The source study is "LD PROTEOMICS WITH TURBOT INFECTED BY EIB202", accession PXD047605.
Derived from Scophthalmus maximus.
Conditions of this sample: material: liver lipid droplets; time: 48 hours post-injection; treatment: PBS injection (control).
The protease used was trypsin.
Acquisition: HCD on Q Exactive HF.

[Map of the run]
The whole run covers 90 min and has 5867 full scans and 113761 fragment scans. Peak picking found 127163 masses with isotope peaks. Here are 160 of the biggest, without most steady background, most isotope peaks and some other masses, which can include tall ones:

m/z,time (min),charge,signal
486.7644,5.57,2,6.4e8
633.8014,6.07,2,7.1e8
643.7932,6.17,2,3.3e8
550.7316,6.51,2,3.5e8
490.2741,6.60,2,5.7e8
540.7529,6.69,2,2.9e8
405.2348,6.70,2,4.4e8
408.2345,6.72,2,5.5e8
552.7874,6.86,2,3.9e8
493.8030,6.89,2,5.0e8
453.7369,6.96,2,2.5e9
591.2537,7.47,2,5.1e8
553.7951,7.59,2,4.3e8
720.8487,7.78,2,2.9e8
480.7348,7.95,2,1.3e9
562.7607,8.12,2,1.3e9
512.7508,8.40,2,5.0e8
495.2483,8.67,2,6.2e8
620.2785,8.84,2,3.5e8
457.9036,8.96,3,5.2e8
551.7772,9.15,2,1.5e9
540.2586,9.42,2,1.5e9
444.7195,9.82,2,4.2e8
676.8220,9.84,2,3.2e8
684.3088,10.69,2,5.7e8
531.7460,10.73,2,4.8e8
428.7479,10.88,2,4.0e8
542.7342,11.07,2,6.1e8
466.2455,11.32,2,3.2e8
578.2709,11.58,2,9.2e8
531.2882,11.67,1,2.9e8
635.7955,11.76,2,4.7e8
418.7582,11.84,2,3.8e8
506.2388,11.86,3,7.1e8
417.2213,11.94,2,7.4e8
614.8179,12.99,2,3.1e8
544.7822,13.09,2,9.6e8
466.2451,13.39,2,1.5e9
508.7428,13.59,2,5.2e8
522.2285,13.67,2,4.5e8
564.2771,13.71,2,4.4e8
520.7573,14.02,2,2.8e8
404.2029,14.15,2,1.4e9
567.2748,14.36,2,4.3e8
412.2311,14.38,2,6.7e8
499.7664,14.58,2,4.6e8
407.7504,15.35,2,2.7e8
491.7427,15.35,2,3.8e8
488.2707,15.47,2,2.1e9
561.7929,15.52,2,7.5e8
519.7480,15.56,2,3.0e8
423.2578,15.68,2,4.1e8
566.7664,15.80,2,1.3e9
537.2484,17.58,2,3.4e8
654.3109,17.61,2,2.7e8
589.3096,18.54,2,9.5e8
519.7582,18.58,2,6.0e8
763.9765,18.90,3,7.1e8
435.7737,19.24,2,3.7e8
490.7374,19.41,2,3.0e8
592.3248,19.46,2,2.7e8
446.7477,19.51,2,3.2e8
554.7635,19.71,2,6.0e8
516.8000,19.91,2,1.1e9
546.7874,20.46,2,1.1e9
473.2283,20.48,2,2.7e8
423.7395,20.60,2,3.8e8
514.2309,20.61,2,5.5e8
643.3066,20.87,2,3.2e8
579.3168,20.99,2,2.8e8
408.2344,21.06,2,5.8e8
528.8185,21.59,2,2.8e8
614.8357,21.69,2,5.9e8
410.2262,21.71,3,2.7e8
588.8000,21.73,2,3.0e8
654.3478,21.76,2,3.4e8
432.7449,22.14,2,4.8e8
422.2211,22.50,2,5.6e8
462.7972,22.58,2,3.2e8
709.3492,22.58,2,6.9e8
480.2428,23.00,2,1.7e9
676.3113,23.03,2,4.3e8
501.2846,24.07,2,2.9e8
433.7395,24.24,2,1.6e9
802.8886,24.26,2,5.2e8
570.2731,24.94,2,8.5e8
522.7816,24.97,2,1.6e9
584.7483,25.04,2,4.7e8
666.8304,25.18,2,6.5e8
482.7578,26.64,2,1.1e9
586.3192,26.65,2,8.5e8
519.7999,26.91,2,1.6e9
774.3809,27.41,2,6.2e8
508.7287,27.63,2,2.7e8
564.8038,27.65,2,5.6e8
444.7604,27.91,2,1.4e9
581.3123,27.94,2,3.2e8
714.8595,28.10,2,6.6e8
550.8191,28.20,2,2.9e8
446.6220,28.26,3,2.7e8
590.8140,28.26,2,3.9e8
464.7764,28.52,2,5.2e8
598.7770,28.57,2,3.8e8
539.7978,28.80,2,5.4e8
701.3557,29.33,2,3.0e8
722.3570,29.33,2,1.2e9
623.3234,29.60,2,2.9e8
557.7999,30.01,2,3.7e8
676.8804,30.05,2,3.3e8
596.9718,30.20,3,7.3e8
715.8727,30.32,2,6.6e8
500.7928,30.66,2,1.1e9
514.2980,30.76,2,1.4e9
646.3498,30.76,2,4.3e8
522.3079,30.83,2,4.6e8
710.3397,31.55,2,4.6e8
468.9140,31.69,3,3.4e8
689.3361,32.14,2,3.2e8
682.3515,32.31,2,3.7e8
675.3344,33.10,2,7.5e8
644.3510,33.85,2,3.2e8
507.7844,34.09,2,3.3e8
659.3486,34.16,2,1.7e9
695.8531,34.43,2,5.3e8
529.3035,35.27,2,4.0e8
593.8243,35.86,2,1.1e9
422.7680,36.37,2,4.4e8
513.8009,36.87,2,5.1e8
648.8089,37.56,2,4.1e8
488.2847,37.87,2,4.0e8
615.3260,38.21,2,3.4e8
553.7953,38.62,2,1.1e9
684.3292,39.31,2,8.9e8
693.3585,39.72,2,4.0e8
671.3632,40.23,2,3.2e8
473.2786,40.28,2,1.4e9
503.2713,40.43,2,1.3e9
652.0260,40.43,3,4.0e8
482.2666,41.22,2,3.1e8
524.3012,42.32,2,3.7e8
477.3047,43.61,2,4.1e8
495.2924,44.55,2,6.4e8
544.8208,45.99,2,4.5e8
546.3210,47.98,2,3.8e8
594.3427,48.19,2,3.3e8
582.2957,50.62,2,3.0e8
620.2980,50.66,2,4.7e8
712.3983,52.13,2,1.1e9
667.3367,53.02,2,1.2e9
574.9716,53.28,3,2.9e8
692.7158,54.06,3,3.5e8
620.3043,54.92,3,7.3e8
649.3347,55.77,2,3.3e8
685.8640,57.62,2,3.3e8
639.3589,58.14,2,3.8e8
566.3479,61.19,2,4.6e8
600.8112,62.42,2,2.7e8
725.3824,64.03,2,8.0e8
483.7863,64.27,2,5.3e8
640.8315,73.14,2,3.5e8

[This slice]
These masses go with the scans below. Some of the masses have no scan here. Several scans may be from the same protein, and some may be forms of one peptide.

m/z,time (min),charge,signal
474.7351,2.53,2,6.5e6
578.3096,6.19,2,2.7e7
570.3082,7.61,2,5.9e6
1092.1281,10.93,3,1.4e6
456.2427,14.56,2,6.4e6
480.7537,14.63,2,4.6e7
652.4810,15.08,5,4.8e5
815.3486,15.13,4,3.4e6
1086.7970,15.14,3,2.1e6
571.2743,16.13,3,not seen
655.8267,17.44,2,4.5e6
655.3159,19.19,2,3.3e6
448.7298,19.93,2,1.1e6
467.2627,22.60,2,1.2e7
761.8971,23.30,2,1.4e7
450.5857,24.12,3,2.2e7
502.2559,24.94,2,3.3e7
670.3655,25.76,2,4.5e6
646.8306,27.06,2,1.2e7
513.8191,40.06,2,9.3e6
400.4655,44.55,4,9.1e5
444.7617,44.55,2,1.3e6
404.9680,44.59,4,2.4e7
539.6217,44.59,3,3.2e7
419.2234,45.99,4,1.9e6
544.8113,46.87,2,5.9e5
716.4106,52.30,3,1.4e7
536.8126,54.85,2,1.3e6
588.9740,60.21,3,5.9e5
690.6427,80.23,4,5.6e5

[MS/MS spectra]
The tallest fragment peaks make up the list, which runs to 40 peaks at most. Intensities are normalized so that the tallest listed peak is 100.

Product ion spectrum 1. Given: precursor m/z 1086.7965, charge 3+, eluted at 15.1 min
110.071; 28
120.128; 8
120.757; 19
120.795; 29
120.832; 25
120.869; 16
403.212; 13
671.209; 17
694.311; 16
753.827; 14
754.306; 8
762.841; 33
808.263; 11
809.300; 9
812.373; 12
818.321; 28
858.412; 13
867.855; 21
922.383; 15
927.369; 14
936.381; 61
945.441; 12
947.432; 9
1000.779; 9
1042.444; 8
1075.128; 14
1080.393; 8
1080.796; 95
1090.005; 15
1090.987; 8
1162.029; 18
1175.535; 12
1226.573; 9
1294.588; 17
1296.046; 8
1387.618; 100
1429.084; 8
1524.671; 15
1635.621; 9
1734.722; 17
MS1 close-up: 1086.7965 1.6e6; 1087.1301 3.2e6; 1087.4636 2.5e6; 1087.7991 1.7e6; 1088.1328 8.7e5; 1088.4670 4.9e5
Sequence: EEC[Carbamidomethyl]HDHQGSPETVEVHPDTESPAASEPMR
Est. probability: 0.90
Peak labels:
  403.212 y3
  858.412 y8
  945.441 y9
  1175.535 y11
  1387.618 y13
  694.311 y13^2
  1524.671 y14
  762.841 y14^2
  812.373 y15^2
  1090.005 y20^2
  1162.029 y22^2
  1294.588 y24^2
  671.209 b5
  808.263 b6
  1080.393 b9
  1635.621 b14
  818.321 b14^2
  1734.722 b15
  867.855 b15^2
  936.381 b16^2
  753.827 y14-H2O^2
  927.369 b16-H2O^2
  1080.796 precursor-H2O^3
  110.071 Imm-H

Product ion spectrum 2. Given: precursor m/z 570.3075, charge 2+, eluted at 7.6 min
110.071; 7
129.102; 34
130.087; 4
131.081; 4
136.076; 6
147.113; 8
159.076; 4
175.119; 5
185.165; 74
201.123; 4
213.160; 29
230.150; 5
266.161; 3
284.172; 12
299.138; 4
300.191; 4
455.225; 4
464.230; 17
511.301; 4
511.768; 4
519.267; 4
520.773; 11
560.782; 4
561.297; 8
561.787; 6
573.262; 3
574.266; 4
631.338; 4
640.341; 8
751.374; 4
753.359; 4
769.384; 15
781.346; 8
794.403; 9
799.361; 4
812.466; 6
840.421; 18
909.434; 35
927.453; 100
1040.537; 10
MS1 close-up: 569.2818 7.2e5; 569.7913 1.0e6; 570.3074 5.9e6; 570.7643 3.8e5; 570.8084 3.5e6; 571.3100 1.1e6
Sequence: VLSAEENLHK
Est. probability: 0.99
Peak labels:
  147.113 y1
  284.172 y2
  511.301 y4
  640.341 y5
  769.384 y6
  840.421 y7
  927.453 y8
  464.230 y8^2
  1040.537 y9
  520.773 y9^2
  213.160 b2
  300.191 b3
  129.102 y1-H2O
  130.087 y1-NH3
  266.161 y2-H2O
  751.374 y6-H2O
  909.434 y8-H2O
  455.225 y8-H2O^2
  511.768 y9-H2O^2
  185.165 a2
  561.297 precursor-H2O^2
  131.081 internal-SA-CO
  159.076 internal-SA
  201.123 internal-LS
  110.071 Imm-H

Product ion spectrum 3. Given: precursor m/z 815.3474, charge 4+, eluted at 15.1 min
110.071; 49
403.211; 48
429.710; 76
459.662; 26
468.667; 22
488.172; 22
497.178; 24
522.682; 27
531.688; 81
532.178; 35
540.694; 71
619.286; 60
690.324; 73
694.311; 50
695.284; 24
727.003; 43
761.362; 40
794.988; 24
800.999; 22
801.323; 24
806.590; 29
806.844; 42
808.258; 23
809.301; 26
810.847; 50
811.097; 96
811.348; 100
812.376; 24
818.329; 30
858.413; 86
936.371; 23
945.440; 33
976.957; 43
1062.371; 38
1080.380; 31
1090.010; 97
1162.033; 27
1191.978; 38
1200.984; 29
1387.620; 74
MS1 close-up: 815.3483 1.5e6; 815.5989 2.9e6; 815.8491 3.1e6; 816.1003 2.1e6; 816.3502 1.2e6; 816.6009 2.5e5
The same neutral mass as scan 1, at another charge and at about the same time. Shared peaks include scan 1's y3, y8, y9, y13, y13^2, y15^2, y20^2 and y22^2.
Sequence: EEC[Carbamidomethyl]HDHQGSPETVEVHPDTESPAASEPMR
Est. probability: 0.99
Peak labels:
  403.211 y3
  619.286 y5
  690.324 y6
  761.362 y7
  858.413 y8
  429.710 y8^2
  945.440 y9
  1387.620 y13
  694.311 y13^2
  812.376 y15^2
  976.957 y18^2
  1090.010 y20^2
  727.003 y20^3
  1162.033 y22^2
  468.667 b7^2
  497.178 b8^2
  1080.380 b9
  540.694 b9^2
  695.284 b18^3
  1200.984 b21^2
  800.999 b21^3
  459.662 b7-H2O^2
  488.172 b8-H2O^2
  1062.371 b9-H2O
  531.688 b9-H2O^2
  532.178 b9-NH3^2
  1191.978 b21-H2O^2
  810.847 precursor-H2O^4
  811.097 precursor-NH3^4
  110.071 Imm-H
  811.348 precursor-NH3^4 iso1

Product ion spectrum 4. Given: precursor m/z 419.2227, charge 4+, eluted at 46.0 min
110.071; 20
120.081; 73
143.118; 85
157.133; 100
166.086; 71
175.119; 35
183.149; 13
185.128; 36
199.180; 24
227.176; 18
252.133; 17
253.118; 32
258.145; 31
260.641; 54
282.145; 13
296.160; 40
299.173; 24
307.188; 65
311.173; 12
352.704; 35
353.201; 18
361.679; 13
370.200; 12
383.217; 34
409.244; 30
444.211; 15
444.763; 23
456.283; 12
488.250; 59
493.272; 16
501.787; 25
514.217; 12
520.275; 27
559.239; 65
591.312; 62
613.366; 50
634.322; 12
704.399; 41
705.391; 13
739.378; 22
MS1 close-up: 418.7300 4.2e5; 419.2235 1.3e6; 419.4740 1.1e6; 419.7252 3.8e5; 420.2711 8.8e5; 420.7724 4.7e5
Sequence: [Carbamidomethyl]-LSADDLNALIAHAHR
Est. probability: 0.70
Peak labels:
  175.119 y1
  383.217 y3
  520.275 y4
  260.641 y4^2
  591.312 y5
  296.160 y5^2
  704.399 y6
  352.704 y6^2
  409.244 y7^2
  444.763 y8^2
  501.787 y9^2
  258.145 b2
  444.211 b4
  559.239 b5
  493.272 y9-NH3^2
  311.173 b3-H2O
  143.118 a1
  157.133 internal-AL-CO
  185.128 internal-AL
  199.180 internal-LI-CO
  227.176 internal-LI
  299.173 internal-LNA
  110.071 Imm-H

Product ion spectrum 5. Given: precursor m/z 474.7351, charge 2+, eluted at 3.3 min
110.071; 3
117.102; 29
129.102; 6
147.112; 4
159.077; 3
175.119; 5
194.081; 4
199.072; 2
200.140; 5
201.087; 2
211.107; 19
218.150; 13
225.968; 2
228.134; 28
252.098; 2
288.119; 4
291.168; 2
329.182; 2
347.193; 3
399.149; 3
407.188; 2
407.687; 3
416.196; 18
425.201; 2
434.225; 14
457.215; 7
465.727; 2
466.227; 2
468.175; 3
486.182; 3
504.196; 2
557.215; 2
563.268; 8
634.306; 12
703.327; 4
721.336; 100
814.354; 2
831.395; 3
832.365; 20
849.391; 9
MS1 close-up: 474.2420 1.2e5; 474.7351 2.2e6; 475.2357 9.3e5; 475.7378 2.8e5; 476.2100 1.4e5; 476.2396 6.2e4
Sequence: VQSAESEAK
Est. probability: 0.99
Peak labels:
  147.112 y1
  218.150 y2
  347.193 y3
  434.225 y4
  563.268 y5
  634.306 y6
  721.336 y7
  849.391 y8
  425.201 y8^2
  228.134 b2
  129.102 y1-H2O
  329.182 y3-H2O
  703.327 y7-H2O
  832.365 y8-NH3
  416.196 y8-H2O^2
  211.107 b2-NH3
  200.140 a2
  465.727 precursor-H2O^2
  466.227 precursor-NH3^2
  159.077 internal-SA
  201.087 internal-AE
  288.119 internal-SAE

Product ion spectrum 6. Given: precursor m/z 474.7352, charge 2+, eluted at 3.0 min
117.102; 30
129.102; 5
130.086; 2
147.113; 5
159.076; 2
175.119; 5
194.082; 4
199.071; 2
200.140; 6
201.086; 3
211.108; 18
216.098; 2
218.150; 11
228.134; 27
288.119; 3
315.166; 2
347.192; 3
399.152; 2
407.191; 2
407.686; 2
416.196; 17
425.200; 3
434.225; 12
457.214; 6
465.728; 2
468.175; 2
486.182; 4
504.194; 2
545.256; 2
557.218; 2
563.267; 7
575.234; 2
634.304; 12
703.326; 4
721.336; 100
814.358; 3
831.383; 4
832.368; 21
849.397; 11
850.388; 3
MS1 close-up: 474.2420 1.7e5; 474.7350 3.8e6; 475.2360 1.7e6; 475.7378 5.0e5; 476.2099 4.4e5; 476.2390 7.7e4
The same precursor as scan 5 and at about the same time. Recurring here: that scan's y2, y3, y4, y5, y6, y7, y8 and y8^2.
Sequence: VQSAESEAK
Est. probability: 0.99
Peak labels:
  147.113 y1
  218.150 y2
  347.192 y3
  434.225 y4
  563.267 y5
  634.304 y6
  721.336 y7
  849.397 y8
  425.200 y8^2
  228.134 b2
  315.166 b3
  129.102 y1-H2O
  130.086 y1-NH3
  545.256 y5-H2O
  703.326 y7-H2O
  831.383 y8-H2O
  832.368 y8-NH3
  416.196 y8-H2O^2
  211.108 b2-NH3
  200.140 a2
  465.728 precursor-H2O^2
  159.076 internal-SA
  201.086 internal-AE
  216.098 internal-QS
  288.119 internal-SAE

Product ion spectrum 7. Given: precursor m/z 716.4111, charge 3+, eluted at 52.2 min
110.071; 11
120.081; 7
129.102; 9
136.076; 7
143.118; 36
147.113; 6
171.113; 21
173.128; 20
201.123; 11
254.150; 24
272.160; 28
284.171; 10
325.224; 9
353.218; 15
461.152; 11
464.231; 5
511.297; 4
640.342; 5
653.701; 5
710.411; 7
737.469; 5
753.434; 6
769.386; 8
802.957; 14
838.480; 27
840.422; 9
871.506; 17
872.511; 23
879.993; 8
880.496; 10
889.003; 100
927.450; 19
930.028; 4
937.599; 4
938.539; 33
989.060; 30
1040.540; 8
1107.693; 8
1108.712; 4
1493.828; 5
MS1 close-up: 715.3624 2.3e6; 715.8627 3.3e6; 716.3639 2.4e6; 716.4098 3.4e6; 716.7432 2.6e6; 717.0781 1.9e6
Compared with scan 2, this peptide measures about 1007.61 Da heavier. Shared peaks include scan 2's y2, y4, y5, y6, y7, y8, y8^2 and y9.
Sequence: GLTVTAVRPLVLSAEENLHK
Est. probability: 0.99
Peak labels:
  147.113 y1
  284.171 y2
  511.297 y4
  640.342 y5
  769.386 y6
  840.422 y7
  927.450 y8
  464.231 y8^2
  1040.540 y9
  753.434 y13^2
  802.957 y14^2
  838.480 y15^2
  889.003 y16^2
  938.539 y17^2
  989.060 y18^2
  171.113 b2
  272.160 b3
  1107.693 b11
  129.102 y1-H2O
  879.993 y16-H2O^2
  880.496 y16-NH3^2
  930.028 y17-NH3^2
  254.150 b3-H2O
  353.218 b4-H2O
  143.118 a2
  710.411 precursor-H2O^3
  173.128 internal-TV-CO
  201.123 internal-TV
  110.071 Imm-H

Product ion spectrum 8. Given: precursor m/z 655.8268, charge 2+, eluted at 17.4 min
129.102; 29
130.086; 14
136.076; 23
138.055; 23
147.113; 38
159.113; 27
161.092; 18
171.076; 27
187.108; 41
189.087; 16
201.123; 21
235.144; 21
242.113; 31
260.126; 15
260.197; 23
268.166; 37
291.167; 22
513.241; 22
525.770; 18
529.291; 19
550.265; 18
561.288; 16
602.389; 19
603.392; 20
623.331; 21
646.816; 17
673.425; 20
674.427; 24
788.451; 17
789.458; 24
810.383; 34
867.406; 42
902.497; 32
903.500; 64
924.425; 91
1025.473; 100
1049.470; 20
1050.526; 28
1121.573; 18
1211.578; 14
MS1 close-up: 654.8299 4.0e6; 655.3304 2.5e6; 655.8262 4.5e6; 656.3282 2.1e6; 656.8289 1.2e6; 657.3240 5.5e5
Sequence: TSAM[Oxidation]NDAGTALLK with an M+2 precursor
Est. probability: 0.95
Peak labels:
  147.113 y1
  260.197 y2
  602.389 y6
  673.425 y7
  788.451 y8
  902.497 y9
  189.087 b2
  260.126 b3
  129.102 y1-H2O
  130.086 y1-NH3
  171.076 b2-H2O
  242.113 b3-H2O
  161.092 a2
  603.392 y6 iso1
  674.427 y7 iso1
  789.458 y8 iso1
  903.500 y9 iso1

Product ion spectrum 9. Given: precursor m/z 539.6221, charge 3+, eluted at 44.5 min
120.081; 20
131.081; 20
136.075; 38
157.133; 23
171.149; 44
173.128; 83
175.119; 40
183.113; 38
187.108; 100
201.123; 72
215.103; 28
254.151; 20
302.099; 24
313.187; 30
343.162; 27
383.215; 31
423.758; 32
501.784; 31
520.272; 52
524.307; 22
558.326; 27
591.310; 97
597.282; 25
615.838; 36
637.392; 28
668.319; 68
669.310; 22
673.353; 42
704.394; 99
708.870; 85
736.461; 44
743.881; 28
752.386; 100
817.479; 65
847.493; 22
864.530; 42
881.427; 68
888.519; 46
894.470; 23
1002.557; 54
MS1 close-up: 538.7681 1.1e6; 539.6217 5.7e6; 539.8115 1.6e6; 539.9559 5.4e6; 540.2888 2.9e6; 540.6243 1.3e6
Sequence: LSADDLNALIAHAHR
Est. probability: 0.99
Peak labels:
  175.119 y1
  383.215 y3
  520.272 y4
  591.310 y5
  704.394 y6
  817.479 y7
  888.519 y8
  1002.557 y9
  501.784 y9^2
  558.326 y10^2
  615.838 y11^2
  673.353 y12^2
  708.870 y13^2
  752.386 y14^2
  201.123 b2
  183.113 b2-H2O
  254.151 b3-H2O
  597.282 b6-H2O
  173.128 a2
  302.099 internal-ADD
Probable co-eluting peptide: DVQVLTLYK [z=2] - b2 215.103, b3 343.162, y4 524.307, y5 637.392, y6 736.461

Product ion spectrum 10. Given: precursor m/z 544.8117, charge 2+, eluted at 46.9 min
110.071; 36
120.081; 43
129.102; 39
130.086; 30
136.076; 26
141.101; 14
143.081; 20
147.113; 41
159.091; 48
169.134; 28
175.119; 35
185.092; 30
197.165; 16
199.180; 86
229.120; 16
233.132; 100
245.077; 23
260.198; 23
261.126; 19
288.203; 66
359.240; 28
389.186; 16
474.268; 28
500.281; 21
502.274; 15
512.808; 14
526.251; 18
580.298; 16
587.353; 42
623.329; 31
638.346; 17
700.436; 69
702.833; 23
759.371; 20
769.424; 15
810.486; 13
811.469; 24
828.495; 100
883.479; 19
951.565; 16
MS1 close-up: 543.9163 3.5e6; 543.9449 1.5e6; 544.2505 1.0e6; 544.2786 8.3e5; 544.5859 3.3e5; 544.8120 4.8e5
Sequence: M[Oxidation]IQLIDIAR
Est. probability: 0.99
Peak labels:
  175.119 y1
  359.240 y3
  474.268 y4
  587.353 y5
  700.436 y6
  828.495 y7
  261.126 b2
  389.186 b3
  502.274 b4
  810.486 y7-H2O
  811.469 y7-NH3
  233.132 a2
  512.808 precursor-CH4SO^2

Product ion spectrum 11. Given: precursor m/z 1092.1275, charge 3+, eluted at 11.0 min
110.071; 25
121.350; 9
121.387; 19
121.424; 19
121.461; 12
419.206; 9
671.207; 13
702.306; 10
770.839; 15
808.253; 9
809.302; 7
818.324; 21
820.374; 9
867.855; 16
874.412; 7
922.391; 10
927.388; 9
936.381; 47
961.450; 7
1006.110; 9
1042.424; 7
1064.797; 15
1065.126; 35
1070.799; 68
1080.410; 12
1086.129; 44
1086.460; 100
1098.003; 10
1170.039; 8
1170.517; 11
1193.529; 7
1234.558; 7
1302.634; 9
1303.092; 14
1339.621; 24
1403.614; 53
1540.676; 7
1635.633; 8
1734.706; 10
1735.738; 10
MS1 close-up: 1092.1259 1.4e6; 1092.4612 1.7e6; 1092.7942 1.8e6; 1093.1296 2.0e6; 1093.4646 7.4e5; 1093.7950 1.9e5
Against scan 1, this peptide measures about 15.99 Da heavier. The peaks in common include scan 1's b5, b6, b14, b14^2, b15, b15^2 and b16^2. Shifted by that mass, divided by the ion's charge: that scan's y3 to 419.206, y8 to 874.412, y9 to 961.450, y13 to 1403.614, y13^2 to 702.306.
Sequence: EEC[Carbamidomethyl]HDHQGSPETVEVHPDTESPAASEPM[Oxidation]R
Est. probability: 0.90
Peak labels:
  419.206 y3
  874.412 y8
  961.450 y9
  1403.614 y13
  702.306 y13^2
  1540.676 y14
  770.839 y14^2
  820.374 y15^2
  1098.003 y20^2
  1170.039 y22^2
  671.207 b5
  808.253 b6
  1635.633 b14
  818.324 b14^2
  1734.706 b15
  867.855 b15^2
  936.381 b16^2
  1042.424 b18^2
  1339.621 y13-CH4SO
  809.302 b14-H2O^2
  927.388 b16-H2O^2
  1070.799 precursor-CH4SO^3
  1086.129 precursor-H2O^3
  1086.460 precursor-NH3^3
  110.071 Imm-H

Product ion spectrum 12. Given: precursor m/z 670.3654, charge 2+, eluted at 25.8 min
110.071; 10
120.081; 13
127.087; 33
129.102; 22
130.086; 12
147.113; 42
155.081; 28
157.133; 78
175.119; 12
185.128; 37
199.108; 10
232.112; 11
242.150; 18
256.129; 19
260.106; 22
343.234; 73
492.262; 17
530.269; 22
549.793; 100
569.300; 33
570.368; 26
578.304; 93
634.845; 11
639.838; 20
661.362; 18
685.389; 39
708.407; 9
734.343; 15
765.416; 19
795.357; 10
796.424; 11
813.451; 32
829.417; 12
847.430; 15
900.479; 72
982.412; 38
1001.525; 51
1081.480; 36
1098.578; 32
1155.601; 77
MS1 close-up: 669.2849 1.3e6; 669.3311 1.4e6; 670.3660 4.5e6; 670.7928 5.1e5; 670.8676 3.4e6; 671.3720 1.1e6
Sequence: ALGPTSQDGGLPVK
Est. probability: 0.99
Peak labels:
  147.113 y1
  343.234 y3
  685.389 y7
  813.451 y8
  900.479 y9
  1001.525 y10
  1098.578 y11
  549.793 y11^2
  1155.601 y12
  578.304 y12^2
  634.845 y13^2
  185.128 b2
  242.150 b3
  129.102 y1-H2O
  130.086 y1-NH3
  796.424 y8-NH3
  492.262 y10-H2O^2
  569.300 y12-H2O^2
  157.133 a2
  661.362 precursor-H2O^2
  127.087 internal-GP-CO
  155.081 internal-GP
  199.108 internal-PT
  256.129 internal-GPT

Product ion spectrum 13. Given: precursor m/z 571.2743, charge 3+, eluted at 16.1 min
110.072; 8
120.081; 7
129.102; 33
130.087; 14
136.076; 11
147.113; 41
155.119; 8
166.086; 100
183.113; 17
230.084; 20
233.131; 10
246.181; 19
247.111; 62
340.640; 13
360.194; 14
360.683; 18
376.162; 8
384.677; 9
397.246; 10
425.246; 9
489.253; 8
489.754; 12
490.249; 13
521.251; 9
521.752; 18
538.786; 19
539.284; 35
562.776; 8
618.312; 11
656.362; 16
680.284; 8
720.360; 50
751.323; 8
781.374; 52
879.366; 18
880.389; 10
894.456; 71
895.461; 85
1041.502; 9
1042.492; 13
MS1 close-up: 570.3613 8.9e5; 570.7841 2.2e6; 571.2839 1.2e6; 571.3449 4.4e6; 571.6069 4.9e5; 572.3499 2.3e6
Sequence: KQMEM[Dioxidation]AQIPSLM[Oxidation]EK
Est. probability: 0.20
Other contenders: KQM[Dioxidation]EMAQIPSLM[Oxidation]EK (confidence 0.20)
Peak labels under the best match:
  147.113 y1
  720.360 y6
  360.683 y6^2
  680.284 b5
  340.640 b5^2
  751.323 b6
  376.162 b6^2
  879.366 b7
  129.102 y1-H2O
  130.087 y1-NH3
  656.362 y6-CH4SO
  120.081 b2-H2O^2

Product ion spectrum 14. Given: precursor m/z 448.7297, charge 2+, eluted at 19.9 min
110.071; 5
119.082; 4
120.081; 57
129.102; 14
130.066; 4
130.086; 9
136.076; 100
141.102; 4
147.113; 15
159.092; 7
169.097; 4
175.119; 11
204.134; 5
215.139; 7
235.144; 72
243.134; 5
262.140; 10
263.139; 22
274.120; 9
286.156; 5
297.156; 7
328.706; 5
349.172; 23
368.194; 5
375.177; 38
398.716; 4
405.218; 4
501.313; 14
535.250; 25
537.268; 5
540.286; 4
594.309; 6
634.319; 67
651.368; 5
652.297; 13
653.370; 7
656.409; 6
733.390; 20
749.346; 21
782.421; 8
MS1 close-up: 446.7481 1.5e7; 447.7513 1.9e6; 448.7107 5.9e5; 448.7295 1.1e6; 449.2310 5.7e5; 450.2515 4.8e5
Sequence: YVVWSDK
Est. probability: 0.99
Peak labels:
  147.113 y1
  262.140 y2
  349.172 y3
  535.250 y4
  634.319 y5
  733.390 y6
  263.139 b2
  129.102 y1-H2O
  130.086 y1-NH3
  235.144 a2
  274.120 internal-WS
  286.156 internal-VW
  136.076 Imm-Y
  159.092 Imm-W

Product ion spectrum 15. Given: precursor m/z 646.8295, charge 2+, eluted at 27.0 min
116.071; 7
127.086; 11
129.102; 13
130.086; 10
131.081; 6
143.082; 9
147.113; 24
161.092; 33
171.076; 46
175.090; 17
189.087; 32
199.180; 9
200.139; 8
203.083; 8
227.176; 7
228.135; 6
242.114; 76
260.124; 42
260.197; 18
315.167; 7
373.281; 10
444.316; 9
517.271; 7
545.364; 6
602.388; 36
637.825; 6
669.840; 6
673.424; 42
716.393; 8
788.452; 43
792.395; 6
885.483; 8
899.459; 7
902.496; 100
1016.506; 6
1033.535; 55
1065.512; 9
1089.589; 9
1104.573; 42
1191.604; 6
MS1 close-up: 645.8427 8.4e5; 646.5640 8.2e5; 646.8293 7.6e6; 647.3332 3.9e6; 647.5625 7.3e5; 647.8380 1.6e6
Sequence: TSAMNDAGTALLK
Est. probability: 0.99
Peak labels:
  147.113 y1
  260.197 y2
  373.281 y3
  444.316 y4
  545.364 y5
  602.388 y6
  673.424 y7
  788.452 y8
  902.496 y9
  1033.535 y10
  517.271 y10^2
  1104.573 y11
  1191.604 y12
  189.087 b2
  260.124 b3
  129.102 y1-H2O
  130.086 y1-NH3
  1016.506 y10-NH3
  171.076 b2-H2O
  242.114 b3-H2O
  161.092 a2
  637.825 precursor-H2O^2
  175.090 internal-AM-CO
  199.180 internal-LL-CO
  203.083 internal-AM
  227.176 internal-LL

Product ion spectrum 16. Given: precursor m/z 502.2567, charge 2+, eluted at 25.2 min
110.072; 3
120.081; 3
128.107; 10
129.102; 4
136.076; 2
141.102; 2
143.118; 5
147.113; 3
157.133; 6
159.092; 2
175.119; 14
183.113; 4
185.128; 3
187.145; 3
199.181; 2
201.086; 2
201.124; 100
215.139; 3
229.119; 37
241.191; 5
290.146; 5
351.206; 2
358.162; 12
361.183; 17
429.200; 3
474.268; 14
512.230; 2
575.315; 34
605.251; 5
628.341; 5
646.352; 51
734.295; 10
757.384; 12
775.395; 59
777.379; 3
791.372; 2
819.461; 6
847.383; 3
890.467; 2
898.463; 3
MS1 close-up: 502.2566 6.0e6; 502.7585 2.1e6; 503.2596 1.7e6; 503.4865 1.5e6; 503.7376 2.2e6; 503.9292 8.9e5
Sequence: DLEATLADR
Est. probability: 0.99
Peak labels:
  175.119 y1
  290.146 y2
  361.183 y3
  474.268 y4
  575.315 y5
  646.352 y6
  775.395 y7
  229.119 b2
  358.162 b3
  429.200 b4
  628.341 y6-H2O
  757.384 y7-H2O
  201.124 a2
  157.133 internal-LA-CO
  185.128 internal-LA
  187.145 internal-TL-CO
  201.086 internal-EA
  215.139 internal-TL

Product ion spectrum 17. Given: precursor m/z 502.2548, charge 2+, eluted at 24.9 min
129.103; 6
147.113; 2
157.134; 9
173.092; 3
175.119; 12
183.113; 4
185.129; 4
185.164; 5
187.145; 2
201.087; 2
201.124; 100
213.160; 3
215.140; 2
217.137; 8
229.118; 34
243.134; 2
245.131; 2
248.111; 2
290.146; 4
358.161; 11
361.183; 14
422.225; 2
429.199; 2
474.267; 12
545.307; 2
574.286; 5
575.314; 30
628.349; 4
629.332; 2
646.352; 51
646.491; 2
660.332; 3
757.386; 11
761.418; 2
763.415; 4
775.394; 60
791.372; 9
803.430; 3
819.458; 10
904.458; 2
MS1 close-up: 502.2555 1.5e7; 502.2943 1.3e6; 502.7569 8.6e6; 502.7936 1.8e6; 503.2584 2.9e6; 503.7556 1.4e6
Same precursor as scan 16 and at about the same time. Shared peaks include scan 16's b4, y1, y2, y3, y4, y5, y6 and y7.
Sequence: DLEATLADR
Est. probability: 0.99
Peak labels:
  175.119 y1
  290.146 y2
  361.183 y3
  474.267 y4
  575.314 y5
  646.352 y6
  775.394 y7
  229.118 b2
  358.161 b3
  429.199 b4
  757.386 y7-H2O
  201.124 a2
  157.134 internal-LA-CO
  173.092 internal-AT
  185.129 internal-LA
  187.145 internal-TL-CO
  201.087 internal-EA
  215.140 internal-TL
  243.134 internal-LE

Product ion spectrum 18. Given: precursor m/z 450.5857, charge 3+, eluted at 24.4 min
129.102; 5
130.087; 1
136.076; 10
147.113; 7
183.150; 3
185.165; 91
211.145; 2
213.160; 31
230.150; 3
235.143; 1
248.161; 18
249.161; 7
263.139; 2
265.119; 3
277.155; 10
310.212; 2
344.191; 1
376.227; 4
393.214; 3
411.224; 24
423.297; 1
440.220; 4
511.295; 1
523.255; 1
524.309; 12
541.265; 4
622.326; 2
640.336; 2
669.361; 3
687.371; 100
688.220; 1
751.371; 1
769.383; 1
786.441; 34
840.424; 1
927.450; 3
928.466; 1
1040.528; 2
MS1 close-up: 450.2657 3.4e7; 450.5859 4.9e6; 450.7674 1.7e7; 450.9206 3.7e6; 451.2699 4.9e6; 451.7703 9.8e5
Relative to scan 2, this peptide measures about 210.13 Da heavier. The peaks in common include that scan's y1, y4, y5, y6, y7, y8 and y9. Moved by the same mass: scan 2's b2 to 423.297 (b4 here).
Sequence: PLVLSAEENLHK
Est. probability: 0.90
Peak labels:
  147.113 y1
  511.295 y4
  640.336 y5
  769.383 y6
  840.424 y7
  927.450 y8
  1040.528 y9
  211.145 b2
  310.212 b3
  423.297 b4
  129.102 y1-H2O
  130.087 y1-NH3
  622.326 y5-H2O
  751.371 y6-H2O
  183.150 a2

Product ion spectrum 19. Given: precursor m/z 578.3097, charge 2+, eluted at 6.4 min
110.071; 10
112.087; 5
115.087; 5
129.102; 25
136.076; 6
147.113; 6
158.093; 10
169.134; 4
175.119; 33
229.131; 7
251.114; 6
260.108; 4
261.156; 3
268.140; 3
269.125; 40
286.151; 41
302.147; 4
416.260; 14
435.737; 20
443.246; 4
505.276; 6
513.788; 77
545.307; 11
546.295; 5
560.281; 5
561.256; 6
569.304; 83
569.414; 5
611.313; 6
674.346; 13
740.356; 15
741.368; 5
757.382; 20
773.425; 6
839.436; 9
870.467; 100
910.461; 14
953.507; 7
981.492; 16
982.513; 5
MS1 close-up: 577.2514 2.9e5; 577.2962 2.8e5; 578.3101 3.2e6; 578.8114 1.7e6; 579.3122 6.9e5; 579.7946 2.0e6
Sequence: ERPVEEVAAR
Est. probability: 0.99
Peak labels:
  175.119 y1
  416.260 y4
  545.307 y5
  674.346 y6
  870.467 y8
  435.737 y8^2
  513.788 y9^2
  286.151 b2
  611.313 b5
  740.356 b6
  910.461 b8
  981.492 b9
  158.093 y1-NH3
  229.131 y2-NH3
  505.276 y9-NH3^2
  268.140 b2-H2O
  269.125 b2-NH3
  953.507 a9
  569.304 precursor-H2O^2
  112.087 Imm-R-NH3

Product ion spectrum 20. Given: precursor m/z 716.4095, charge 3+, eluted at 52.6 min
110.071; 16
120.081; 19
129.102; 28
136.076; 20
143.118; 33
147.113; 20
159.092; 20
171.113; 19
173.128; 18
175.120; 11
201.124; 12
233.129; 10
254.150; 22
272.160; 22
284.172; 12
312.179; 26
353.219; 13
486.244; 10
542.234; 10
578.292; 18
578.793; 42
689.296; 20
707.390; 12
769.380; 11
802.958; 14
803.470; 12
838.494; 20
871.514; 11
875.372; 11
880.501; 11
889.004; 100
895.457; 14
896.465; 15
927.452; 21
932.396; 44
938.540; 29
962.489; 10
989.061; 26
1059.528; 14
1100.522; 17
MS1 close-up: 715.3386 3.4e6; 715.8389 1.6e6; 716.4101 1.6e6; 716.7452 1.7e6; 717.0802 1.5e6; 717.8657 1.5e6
Same precursor as scan 7 and at about the same time. The peaks in common include that scan's y1, y2, y6, y8, y14^2, y16^2, y17^2 and y18^2.
Sequence: GLTVTAVRPLVLSAEENLHK
Est. probability: 0.90
Peak labels:
  147.113 y1
  284.172 y2
  769.380 y6
  927.452 y8
  802.958 y14^2
  889.004 y16^2
  938.540 y17^2
  989.061 y18^2
  171.113 b2
  272.160 b3
  129.102 y1-H2O
  254.150 b3-H2O
  353.219 b4-H2O
  143.118 a2
  173.128 internal-TV-CO
  201.124 internal-TV
  110.071 Imm-H
Probable co-eluting peptide: LGFHAM[Oxidation]LGQEIGWFDDHR [z=3] - y1 175.120, y2 312.179, y4 542.234, y5 689.296, y7 932.396, b10 1100.522

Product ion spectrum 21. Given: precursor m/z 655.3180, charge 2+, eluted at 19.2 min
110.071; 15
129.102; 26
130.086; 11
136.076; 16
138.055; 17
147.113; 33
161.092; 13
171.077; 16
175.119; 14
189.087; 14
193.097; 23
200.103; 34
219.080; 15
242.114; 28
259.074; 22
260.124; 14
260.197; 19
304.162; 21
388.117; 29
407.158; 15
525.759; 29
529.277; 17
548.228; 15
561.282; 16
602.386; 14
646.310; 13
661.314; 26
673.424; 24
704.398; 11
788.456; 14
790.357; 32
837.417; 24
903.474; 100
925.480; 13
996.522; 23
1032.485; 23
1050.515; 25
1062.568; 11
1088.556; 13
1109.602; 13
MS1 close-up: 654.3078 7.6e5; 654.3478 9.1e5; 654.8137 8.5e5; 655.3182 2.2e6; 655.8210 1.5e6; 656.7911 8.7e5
Relative to scan 15, the neutral mass is about 16.98 Da heavier. Shared peaks include scan 15's b2, b3, y1, y2, y6, y7 and y8. Moved by the same mass, divided by the ion's charge: that scan's y10 to 1050.515, y10^2 to 525.759.
Sequence: TSAM[Oxidation]N[Deamidated]DAGTALLK
Est. probability: 0.99
Peak labels:
  147.113 y1
  260.197 y2
  602.386 y6
  673.424 y7
  788.456 y8
  903.474 y9
  1050.515 y10
  525.759 y10^2
  561.282 y11^2
  189.087 b2
  260.124 b3
  407.158 b4
  129.102 y1-H2O
  130.086 y1-NH3
  529.277 y11-CH4SO^2
  171.077 b2-H2O
  242.114 b3-H2O
  161.092 a2
  646.310 precursor-H2O^2
  219.080 internal-AM[Oxidation]

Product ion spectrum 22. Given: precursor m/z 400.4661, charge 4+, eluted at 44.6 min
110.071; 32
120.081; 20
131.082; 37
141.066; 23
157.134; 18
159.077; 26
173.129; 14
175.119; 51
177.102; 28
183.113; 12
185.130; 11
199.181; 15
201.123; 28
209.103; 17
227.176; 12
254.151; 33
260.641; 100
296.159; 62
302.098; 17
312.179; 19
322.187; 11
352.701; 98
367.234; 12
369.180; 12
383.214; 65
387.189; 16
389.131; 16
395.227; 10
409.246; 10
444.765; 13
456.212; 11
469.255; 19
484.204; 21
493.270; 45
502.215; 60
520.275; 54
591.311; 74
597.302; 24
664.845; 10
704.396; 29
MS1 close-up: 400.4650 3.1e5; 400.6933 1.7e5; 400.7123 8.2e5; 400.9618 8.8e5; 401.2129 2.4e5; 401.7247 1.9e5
Sequence: none found

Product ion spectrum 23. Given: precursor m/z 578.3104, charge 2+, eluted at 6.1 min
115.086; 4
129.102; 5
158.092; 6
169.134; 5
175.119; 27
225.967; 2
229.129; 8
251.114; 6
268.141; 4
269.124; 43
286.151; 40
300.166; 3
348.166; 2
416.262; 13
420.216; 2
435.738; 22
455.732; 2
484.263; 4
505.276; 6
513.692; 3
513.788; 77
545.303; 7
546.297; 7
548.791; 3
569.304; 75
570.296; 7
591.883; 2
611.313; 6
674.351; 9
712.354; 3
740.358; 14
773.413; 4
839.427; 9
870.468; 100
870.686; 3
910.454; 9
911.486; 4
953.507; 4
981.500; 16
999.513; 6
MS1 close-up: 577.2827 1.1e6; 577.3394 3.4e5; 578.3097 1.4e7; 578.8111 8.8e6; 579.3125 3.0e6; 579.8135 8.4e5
The same precursor as scan 19 and at about the same time. The peaks in common include that scan's b9, y1, y4, y5, y6, y8, y8^2 and y9^2.
Sequence: ERPVEEVAAR
Est. probability: 0.99
Peak labels:
  175.119 y1
  416.262 y4
  545.303 y5
  674.351 y6
  773.413 y7
  870.468 y8
  435.738 y8^2
  513.788 y9^2
  286.151 b2
  611.313 b5
  740.358 b6
  839.427 b7
  420.216 b7^2
  910.454 b8
  455.732 b8^2
  981.500 b9
  158.092 y1-NH3
  229.129 y2-NH3
  300.166 y3-NH3
  505.276 y9-NH3^2
  268.141 b2-H2O
  269.124 b2-NH3
  953.507 a9
  569.304 precursor-H2O^2

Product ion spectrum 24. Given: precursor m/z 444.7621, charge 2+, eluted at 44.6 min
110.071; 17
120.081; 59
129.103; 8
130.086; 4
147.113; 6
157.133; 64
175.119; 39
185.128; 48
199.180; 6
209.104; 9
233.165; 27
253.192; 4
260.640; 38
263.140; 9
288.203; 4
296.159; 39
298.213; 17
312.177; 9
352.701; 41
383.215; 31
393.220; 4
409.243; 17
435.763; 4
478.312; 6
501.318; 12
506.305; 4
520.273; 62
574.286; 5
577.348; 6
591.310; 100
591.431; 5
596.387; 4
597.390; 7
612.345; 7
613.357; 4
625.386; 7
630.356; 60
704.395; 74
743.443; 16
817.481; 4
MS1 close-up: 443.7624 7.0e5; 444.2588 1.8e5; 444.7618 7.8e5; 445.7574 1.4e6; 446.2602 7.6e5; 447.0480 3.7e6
Relative to scan 9, the neutral mass is about 728.33 Da lighter. The peaks in common include that scan's y1, y3, y4, y5, y6 and y7.
Sequence: ALIAHAHR
Est. probability: 0.99
Peak labels:
  175.119 y1
  312.177 y2
  383.215 y3
  520.273 y4
  260.640 y4^2
  591.310 y5
  296.159 y5^2
  704.395 y6
  352.701 y6^2
  817.481 y7
  409.243 y7^2
  185.128 b2
  298.213 b3
  506.305 b5
  577.348 b6
  574.286 y5-NH3
  157.133 a2
  478.312 a5
  209.104 internal-AH
  110.071 Imm-H

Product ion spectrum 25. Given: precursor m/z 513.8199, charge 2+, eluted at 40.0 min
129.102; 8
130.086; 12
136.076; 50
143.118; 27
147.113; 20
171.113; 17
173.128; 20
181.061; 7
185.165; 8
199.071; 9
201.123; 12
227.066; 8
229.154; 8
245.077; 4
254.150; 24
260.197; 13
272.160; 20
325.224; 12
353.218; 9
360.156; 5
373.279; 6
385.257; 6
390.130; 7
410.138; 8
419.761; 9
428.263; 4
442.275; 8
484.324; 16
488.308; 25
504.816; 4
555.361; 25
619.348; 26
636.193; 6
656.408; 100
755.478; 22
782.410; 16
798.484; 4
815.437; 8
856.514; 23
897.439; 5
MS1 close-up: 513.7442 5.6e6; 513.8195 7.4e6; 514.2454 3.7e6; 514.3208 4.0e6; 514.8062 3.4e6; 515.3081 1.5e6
Sequence: GLTVTAVRPL
Est. probability: 0.99
Peak labels:
  229.154 y2
  385.257 y3
  484.324 y4
  555.361 y5
  656.408 y6
  755.478 y7
  171.113 b2
  272.160 b3
  798.484 b8
  419.761 y8-H2O^2
  254.150 b3-H2O
  353.218 b4-H2O
  143.118 a2
  504.816 precursor-H2O^2
  173.128 internal-TV-CO
  201.123 internal-TV
  428.263 internal-TAVR

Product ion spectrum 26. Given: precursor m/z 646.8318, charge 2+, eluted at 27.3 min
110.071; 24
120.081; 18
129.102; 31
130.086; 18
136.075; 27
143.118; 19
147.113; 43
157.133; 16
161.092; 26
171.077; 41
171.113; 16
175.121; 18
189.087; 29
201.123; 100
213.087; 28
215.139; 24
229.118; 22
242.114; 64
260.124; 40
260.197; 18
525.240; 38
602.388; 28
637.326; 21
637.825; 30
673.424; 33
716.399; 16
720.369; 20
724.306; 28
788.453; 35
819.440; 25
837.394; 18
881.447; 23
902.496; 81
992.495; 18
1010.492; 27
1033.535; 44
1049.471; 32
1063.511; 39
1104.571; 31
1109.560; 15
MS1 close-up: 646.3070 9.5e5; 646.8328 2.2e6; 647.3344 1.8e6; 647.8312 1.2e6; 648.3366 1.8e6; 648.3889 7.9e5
Same precursor as scan 15 and at about the same time. Shared peaks include that scan's y1, y2, y6, y7, y8, y9, y10 and y11.
Sequence: TSAMNDAGTALLK
Est. probability: 0.99
Peak labels:
  147.113 y1
  260.197 y2
  602.388 y6
  673.424 y7
  788.453 y8
  902.496 y9
  1033.535 y10
  1104.571 y11
  189.087 b2
  260.124 b3
  129.102 y1-H2O
  130.086 y1-NH3
  171.077 b2-H2O
  242.114 b3-H2O
  161.092 a2
  637.825 precursor-H2O^2

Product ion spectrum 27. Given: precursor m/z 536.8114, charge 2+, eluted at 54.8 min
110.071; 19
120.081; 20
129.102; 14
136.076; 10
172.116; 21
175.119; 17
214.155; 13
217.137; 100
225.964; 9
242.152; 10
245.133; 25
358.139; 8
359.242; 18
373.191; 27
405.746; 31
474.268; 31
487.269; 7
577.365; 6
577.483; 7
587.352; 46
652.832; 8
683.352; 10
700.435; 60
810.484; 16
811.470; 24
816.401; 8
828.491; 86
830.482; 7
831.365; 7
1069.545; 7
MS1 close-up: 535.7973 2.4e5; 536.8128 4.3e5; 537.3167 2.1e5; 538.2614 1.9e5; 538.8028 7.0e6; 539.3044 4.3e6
Against scan 10, this peptide measures about 16.00 Da lighter. Shared peaks include that scan's y1, y3, y4, y5, y6 and y7. Moved by the same mass: that scan's b2 to 245.133, b3 to 373.191.
Sequence: MIQLIDIAR
Est. probability: 0.99
Peak labels:
  175.119 y1
  359.242 y3
  474.268 y4
  587.352 y5
  700.435 y6
  828.491 y7
  245.133 b2
  373.191 b3
  810.484 y7-H2O
  811.470 y7-NH3
  405.746 y7-H2O^2
  217.137 a2
  214.155 internal-IQ-CO
  242.152 internal-IQ

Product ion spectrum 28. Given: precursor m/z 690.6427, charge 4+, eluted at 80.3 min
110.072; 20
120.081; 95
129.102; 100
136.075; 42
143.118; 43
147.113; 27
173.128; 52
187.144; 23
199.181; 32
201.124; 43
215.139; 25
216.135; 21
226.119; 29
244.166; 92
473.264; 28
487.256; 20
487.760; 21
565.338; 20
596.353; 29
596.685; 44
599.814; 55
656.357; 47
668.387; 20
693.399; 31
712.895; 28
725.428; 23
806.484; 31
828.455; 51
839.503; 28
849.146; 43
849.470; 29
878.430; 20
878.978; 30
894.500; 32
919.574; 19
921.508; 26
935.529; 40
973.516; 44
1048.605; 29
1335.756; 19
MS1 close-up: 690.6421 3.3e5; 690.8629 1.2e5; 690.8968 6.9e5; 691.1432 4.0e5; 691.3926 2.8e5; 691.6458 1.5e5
Sequence: SKDERPLFPQILSSIELLQHALPK
Est. probability: 0.99
Peak labels:
  147.113 y1
  244.166 y2
  565.338 y5
  693.399 y6
  806.484 y7
  919.574 y8
  1048.605 y9
  1335.756 y12
  668.387 y12^2
  596.353 y16^3
  216.135 b2
  973.516 b8
  487.256 b8^2
  599.814 b10^2
  656.357 b11^2
  712.895 b12^2
  129.102 y1-H2O
  173.128 internal-LS-CO
  201.124 internal-LS
  226.119 internal-PQ
  110.072 Imm-H
  120.081 Imm-F
  487.760 b8^2 iso1
  596.685 y16^3 iso1

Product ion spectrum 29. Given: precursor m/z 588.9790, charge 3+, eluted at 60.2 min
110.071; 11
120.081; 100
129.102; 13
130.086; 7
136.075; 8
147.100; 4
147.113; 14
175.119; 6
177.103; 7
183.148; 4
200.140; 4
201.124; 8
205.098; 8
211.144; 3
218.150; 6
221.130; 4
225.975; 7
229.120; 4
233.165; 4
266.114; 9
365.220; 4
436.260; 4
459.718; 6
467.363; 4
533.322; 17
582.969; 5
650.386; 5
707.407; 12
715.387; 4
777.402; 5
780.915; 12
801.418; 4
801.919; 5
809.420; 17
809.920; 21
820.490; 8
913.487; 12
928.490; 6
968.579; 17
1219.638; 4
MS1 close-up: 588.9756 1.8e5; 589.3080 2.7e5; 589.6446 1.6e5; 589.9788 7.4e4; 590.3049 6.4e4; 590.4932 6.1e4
Sequence: FGNQVDHFLGTLAFAK
Est. probability: 0.90
Peak labels:
  147.113 y1
  218.150 y2
  365.220 y3
  436.260 y4
  650.386 y6
  707.407 y7
  820.490 y8
  1219.638 y11
  780.915 y14^2
  809.420 y15^2
  205.098 b2
  809.920 b15^2
  129.102 y1-H2O
  130.086 y1-NH3
  200.140 y2-H2O
  201.124 y2-NH3
  715.387 y13-NH3^2
  177.103 a2
  582.969 precursor-H2O^3
  110.071 Imm-H
  120.081 Imm-F

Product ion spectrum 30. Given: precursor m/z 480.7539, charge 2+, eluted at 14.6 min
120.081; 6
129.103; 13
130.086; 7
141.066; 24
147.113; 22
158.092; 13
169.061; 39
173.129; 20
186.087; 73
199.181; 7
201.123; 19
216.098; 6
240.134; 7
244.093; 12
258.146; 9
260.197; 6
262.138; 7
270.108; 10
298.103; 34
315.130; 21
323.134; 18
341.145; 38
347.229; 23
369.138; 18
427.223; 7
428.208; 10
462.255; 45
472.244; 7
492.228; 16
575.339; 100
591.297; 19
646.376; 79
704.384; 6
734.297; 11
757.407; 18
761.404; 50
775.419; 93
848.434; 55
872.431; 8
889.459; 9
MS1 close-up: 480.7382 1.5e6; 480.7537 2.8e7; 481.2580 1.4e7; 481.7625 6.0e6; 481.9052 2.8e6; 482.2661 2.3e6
Sequence: ANEALDSLK
Est. probability: 0.99
Peak labels:
  147.113 y1
  260.197 y2
  347.229 y3
  462.255 y4
  575.339 y5
  646.376 y6
  775.419 y7
  889.459 y8
  186.087 b2
  315.130 b3
  129.103 y1-H2O
  130.086 y1-NH3
  757.407 y7-H2O
  872.431 y8-NH3
  169.061 b2-NH3
  298.103 b3-NH3
  369.138 b4-NH3
  158.092 a2
  472.244 precursor-NH3^2
  216.098 internal-NE-CO
  244.093 internal-NE
Probable co-eluting peptide: LSGLVTEDK [z=2] - b2 201.123, b3 258.146, y2 262.138, y4 492.228, y5 591.297, y6 704.384, y7 761.404, y8 848.434

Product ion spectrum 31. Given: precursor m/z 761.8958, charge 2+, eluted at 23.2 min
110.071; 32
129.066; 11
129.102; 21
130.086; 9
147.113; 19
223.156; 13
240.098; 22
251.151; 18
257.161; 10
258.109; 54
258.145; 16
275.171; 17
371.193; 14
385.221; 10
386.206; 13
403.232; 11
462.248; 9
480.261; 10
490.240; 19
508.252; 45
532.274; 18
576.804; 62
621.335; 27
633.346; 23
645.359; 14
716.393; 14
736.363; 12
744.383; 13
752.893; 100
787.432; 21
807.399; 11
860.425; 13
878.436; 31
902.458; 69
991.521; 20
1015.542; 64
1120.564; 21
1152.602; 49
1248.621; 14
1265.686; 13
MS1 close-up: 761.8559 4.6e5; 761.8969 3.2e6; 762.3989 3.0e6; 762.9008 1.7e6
Sequence: EQIHIDAALEQQK
Est. probability: 0.99
Peak labels:
  147.113 y1
  275.171 y2
  403.232 y3
  532.274 y4
  645.359 y5
  716.393 y6
  787.432 y7
  902.458 y8
  1015.542 y9
  1152.602 y10
  576.804 y10^2
  1265.686 y11
  633.346 y11^2
  258.109 b2
  371.193 b3
  508.252 b4
  621.335 b5
  736.363 b6
  807.399 b7
  878.436 b8
  991.521 b9
  1120.564 b10
  1248.621 b11
  129.102 y1-H2O
  130.086 y1-NH3
  257.161 y2-H2O
  258.145 y2-NH3
  385.221 y3-H2O
  386.206 y3-NH3
  240.098 b2-H2O
  490.240 b4-H2O
  860.425 b8-H2O
  752.893 precursor-H2O^2
  223.156 internal-IH-CO
  251.151 internal-IH
  110.071 Imm-H

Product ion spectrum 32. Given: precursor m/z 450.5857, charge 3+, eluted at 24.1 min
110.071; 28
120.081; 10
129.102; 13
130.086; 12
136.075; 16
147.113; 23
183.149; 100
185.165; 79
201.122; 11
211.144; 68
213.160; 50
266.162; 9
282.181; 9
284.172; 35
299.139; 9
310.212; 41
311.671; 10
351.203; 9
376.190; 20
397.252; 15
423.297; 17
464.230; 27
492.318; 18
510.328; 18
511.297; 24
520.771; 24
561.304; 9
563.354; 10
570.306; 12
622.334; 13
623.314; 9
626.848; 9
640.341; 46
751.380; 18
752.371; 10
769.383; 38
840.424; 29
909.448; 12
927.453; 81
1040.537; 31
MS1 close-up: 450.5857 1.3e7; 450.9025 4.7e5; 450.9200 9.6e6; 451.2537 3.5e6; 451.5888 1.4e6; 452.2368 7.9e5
Same precursor as scan 18 and at about the same time. The peaks in common include that scan's b4, y1, y4, y5, y6, y7, y8 and y9.
Sequence: PLVLSAEENLHK
Est. probability: 0.99
Peak labels:
  147.113 y1
  284.172 y2
  397.252 y3
  511.297 y4
  640.341 y5
  769.383 y6
  840.424 y7
  927.453 y8
  464.230 y8^2
  1040.537 y9
  520.771 y9^2
  570.306 y10^2
  626.848 y11^2
  211.144 b2
  310.212 b3
  423.297 b4
  510.328 b5
  129.102 y1-H2O
  130.086 y1-NH3
  266.162 y2-H2O
  622.334 y5-H2O
  623.314 y5-NH3
  311.671 y5-H2O^2
  751.380 y6-H2O
  376.190 y6-H2O^2
  909.448 y8-H2O
  561.304 y10-H2O^2
  492.318 b5-H2O
  563.354 b6-H2O
  183.149 a2
  185.165 internal-LV-CO
  201.122 internal-LS
  213.160 internal-LV
  110.071 Imm-H

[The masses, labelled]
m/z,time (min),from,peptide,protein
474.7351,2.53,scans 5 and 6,VQSAESEAK,immt
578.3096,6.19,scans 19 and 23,ERPVEEVAAR,immt
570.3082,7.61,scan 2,VLSAEENLHK,immt
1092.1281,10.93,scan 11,EEC[Carbamidomethyl]HDHQGSPETVEVHPDTESPAASEPM[Oxidation]R,immt
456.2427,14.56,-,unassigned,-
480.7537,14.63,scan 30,ANEALDSLK,immt
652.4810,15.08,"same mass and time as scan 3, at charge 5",EEC[Carbamidomethyl]HDHQGSPETVEVHPDTESPAASEPMR,immt
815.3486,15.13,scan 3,EEC[Carbamidomethyl]HDHQGSPETVEVHPDTESPAASEPMR,immt
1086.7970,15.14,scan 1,EEC[Carbamidomethyl]HDHQGSPETVEVHPDTESPAASEPMR,immt
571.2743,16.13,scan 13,KQMEM[Dioxidation]AQIPSLM[Oxidation]EK (only a guess),"immt, if the peptide is right"
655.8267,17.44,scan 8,TSAM[Oxidation]NDAGTALLK with an M+2 precursor,immt
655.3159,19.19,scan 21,TSAM[Oxidation]N[Deamidated]DAGTALLK,immt
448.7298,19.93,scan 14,YVVWSDK,POFUT1
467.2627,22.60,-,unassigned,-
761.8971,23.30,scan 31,EQIHIDAALEQQK,immt
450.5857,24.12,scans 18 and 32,PLVLSAEENLHK,immt
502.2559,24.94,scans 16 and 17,DLEATLADR,immt
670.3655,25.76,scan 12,ALGPTSQDGGLPVK,immt
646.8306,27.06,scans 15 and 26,TSAMNDAGTALLK,immt
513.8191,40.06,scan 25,GLTVTAVRPL,immt
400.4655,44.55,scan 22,unassigned,-
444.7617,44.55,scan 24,ALIAHAHR,immt
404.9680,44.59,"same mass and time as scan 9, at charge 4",LSADDLNALIAHAHR,immt
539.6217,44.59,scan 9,LSADDLNALIAHAHR,immt
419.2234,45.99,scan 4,[Carbamidomethyl]-LSADDLNALIAHAHR (uncertain),"immt, if the peptide is right"
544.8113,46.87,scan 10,M[Oxidation]IQLIDIAR,raf1a
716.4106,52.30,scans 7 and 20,GLTVTAVRPLVLSAEENLHK,immt
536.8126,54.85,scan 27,MIQLIDIAR,raf1a
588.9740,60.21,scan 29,FGNQVDHFLGTLAFAK,POFUT1
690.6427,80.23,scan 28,SKDERPLFPQILSSIELLQHALPK,raf1a

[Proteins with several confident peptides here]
- Scans 1, 2, 3, 5, 6, 7, 8, 9, 11, 12, 15, 16, 17, 18, 19, 20, 21, 23, 24, 25, 26, 30, 31 and 32: 14 peptides of MICOS complex subunit MIC60 (immt, A0A2U9C7P0). These scans cover residues 85-98, 180-218, 288-318, 326-345, 357-365, 403-417 and 433-445 of its 763 residues. Scans 4 and 13 may belong here too.
- Scans 10, 27 and 28: 2 peptides of RAF proto-oncogene serine/threonine-protein kinase (raf1a, A0A8D3DBD9). These scans cover residues 481-489 and 631-654 of its 686 residues.
- Scans 14 and 29: 2 peptides of GDP-fucose protein O-fucosyltransferase 1 (POFUT1, A0A2U9BYZ4). These scans cover residues 49-64 and 216-222 of its 395 residues.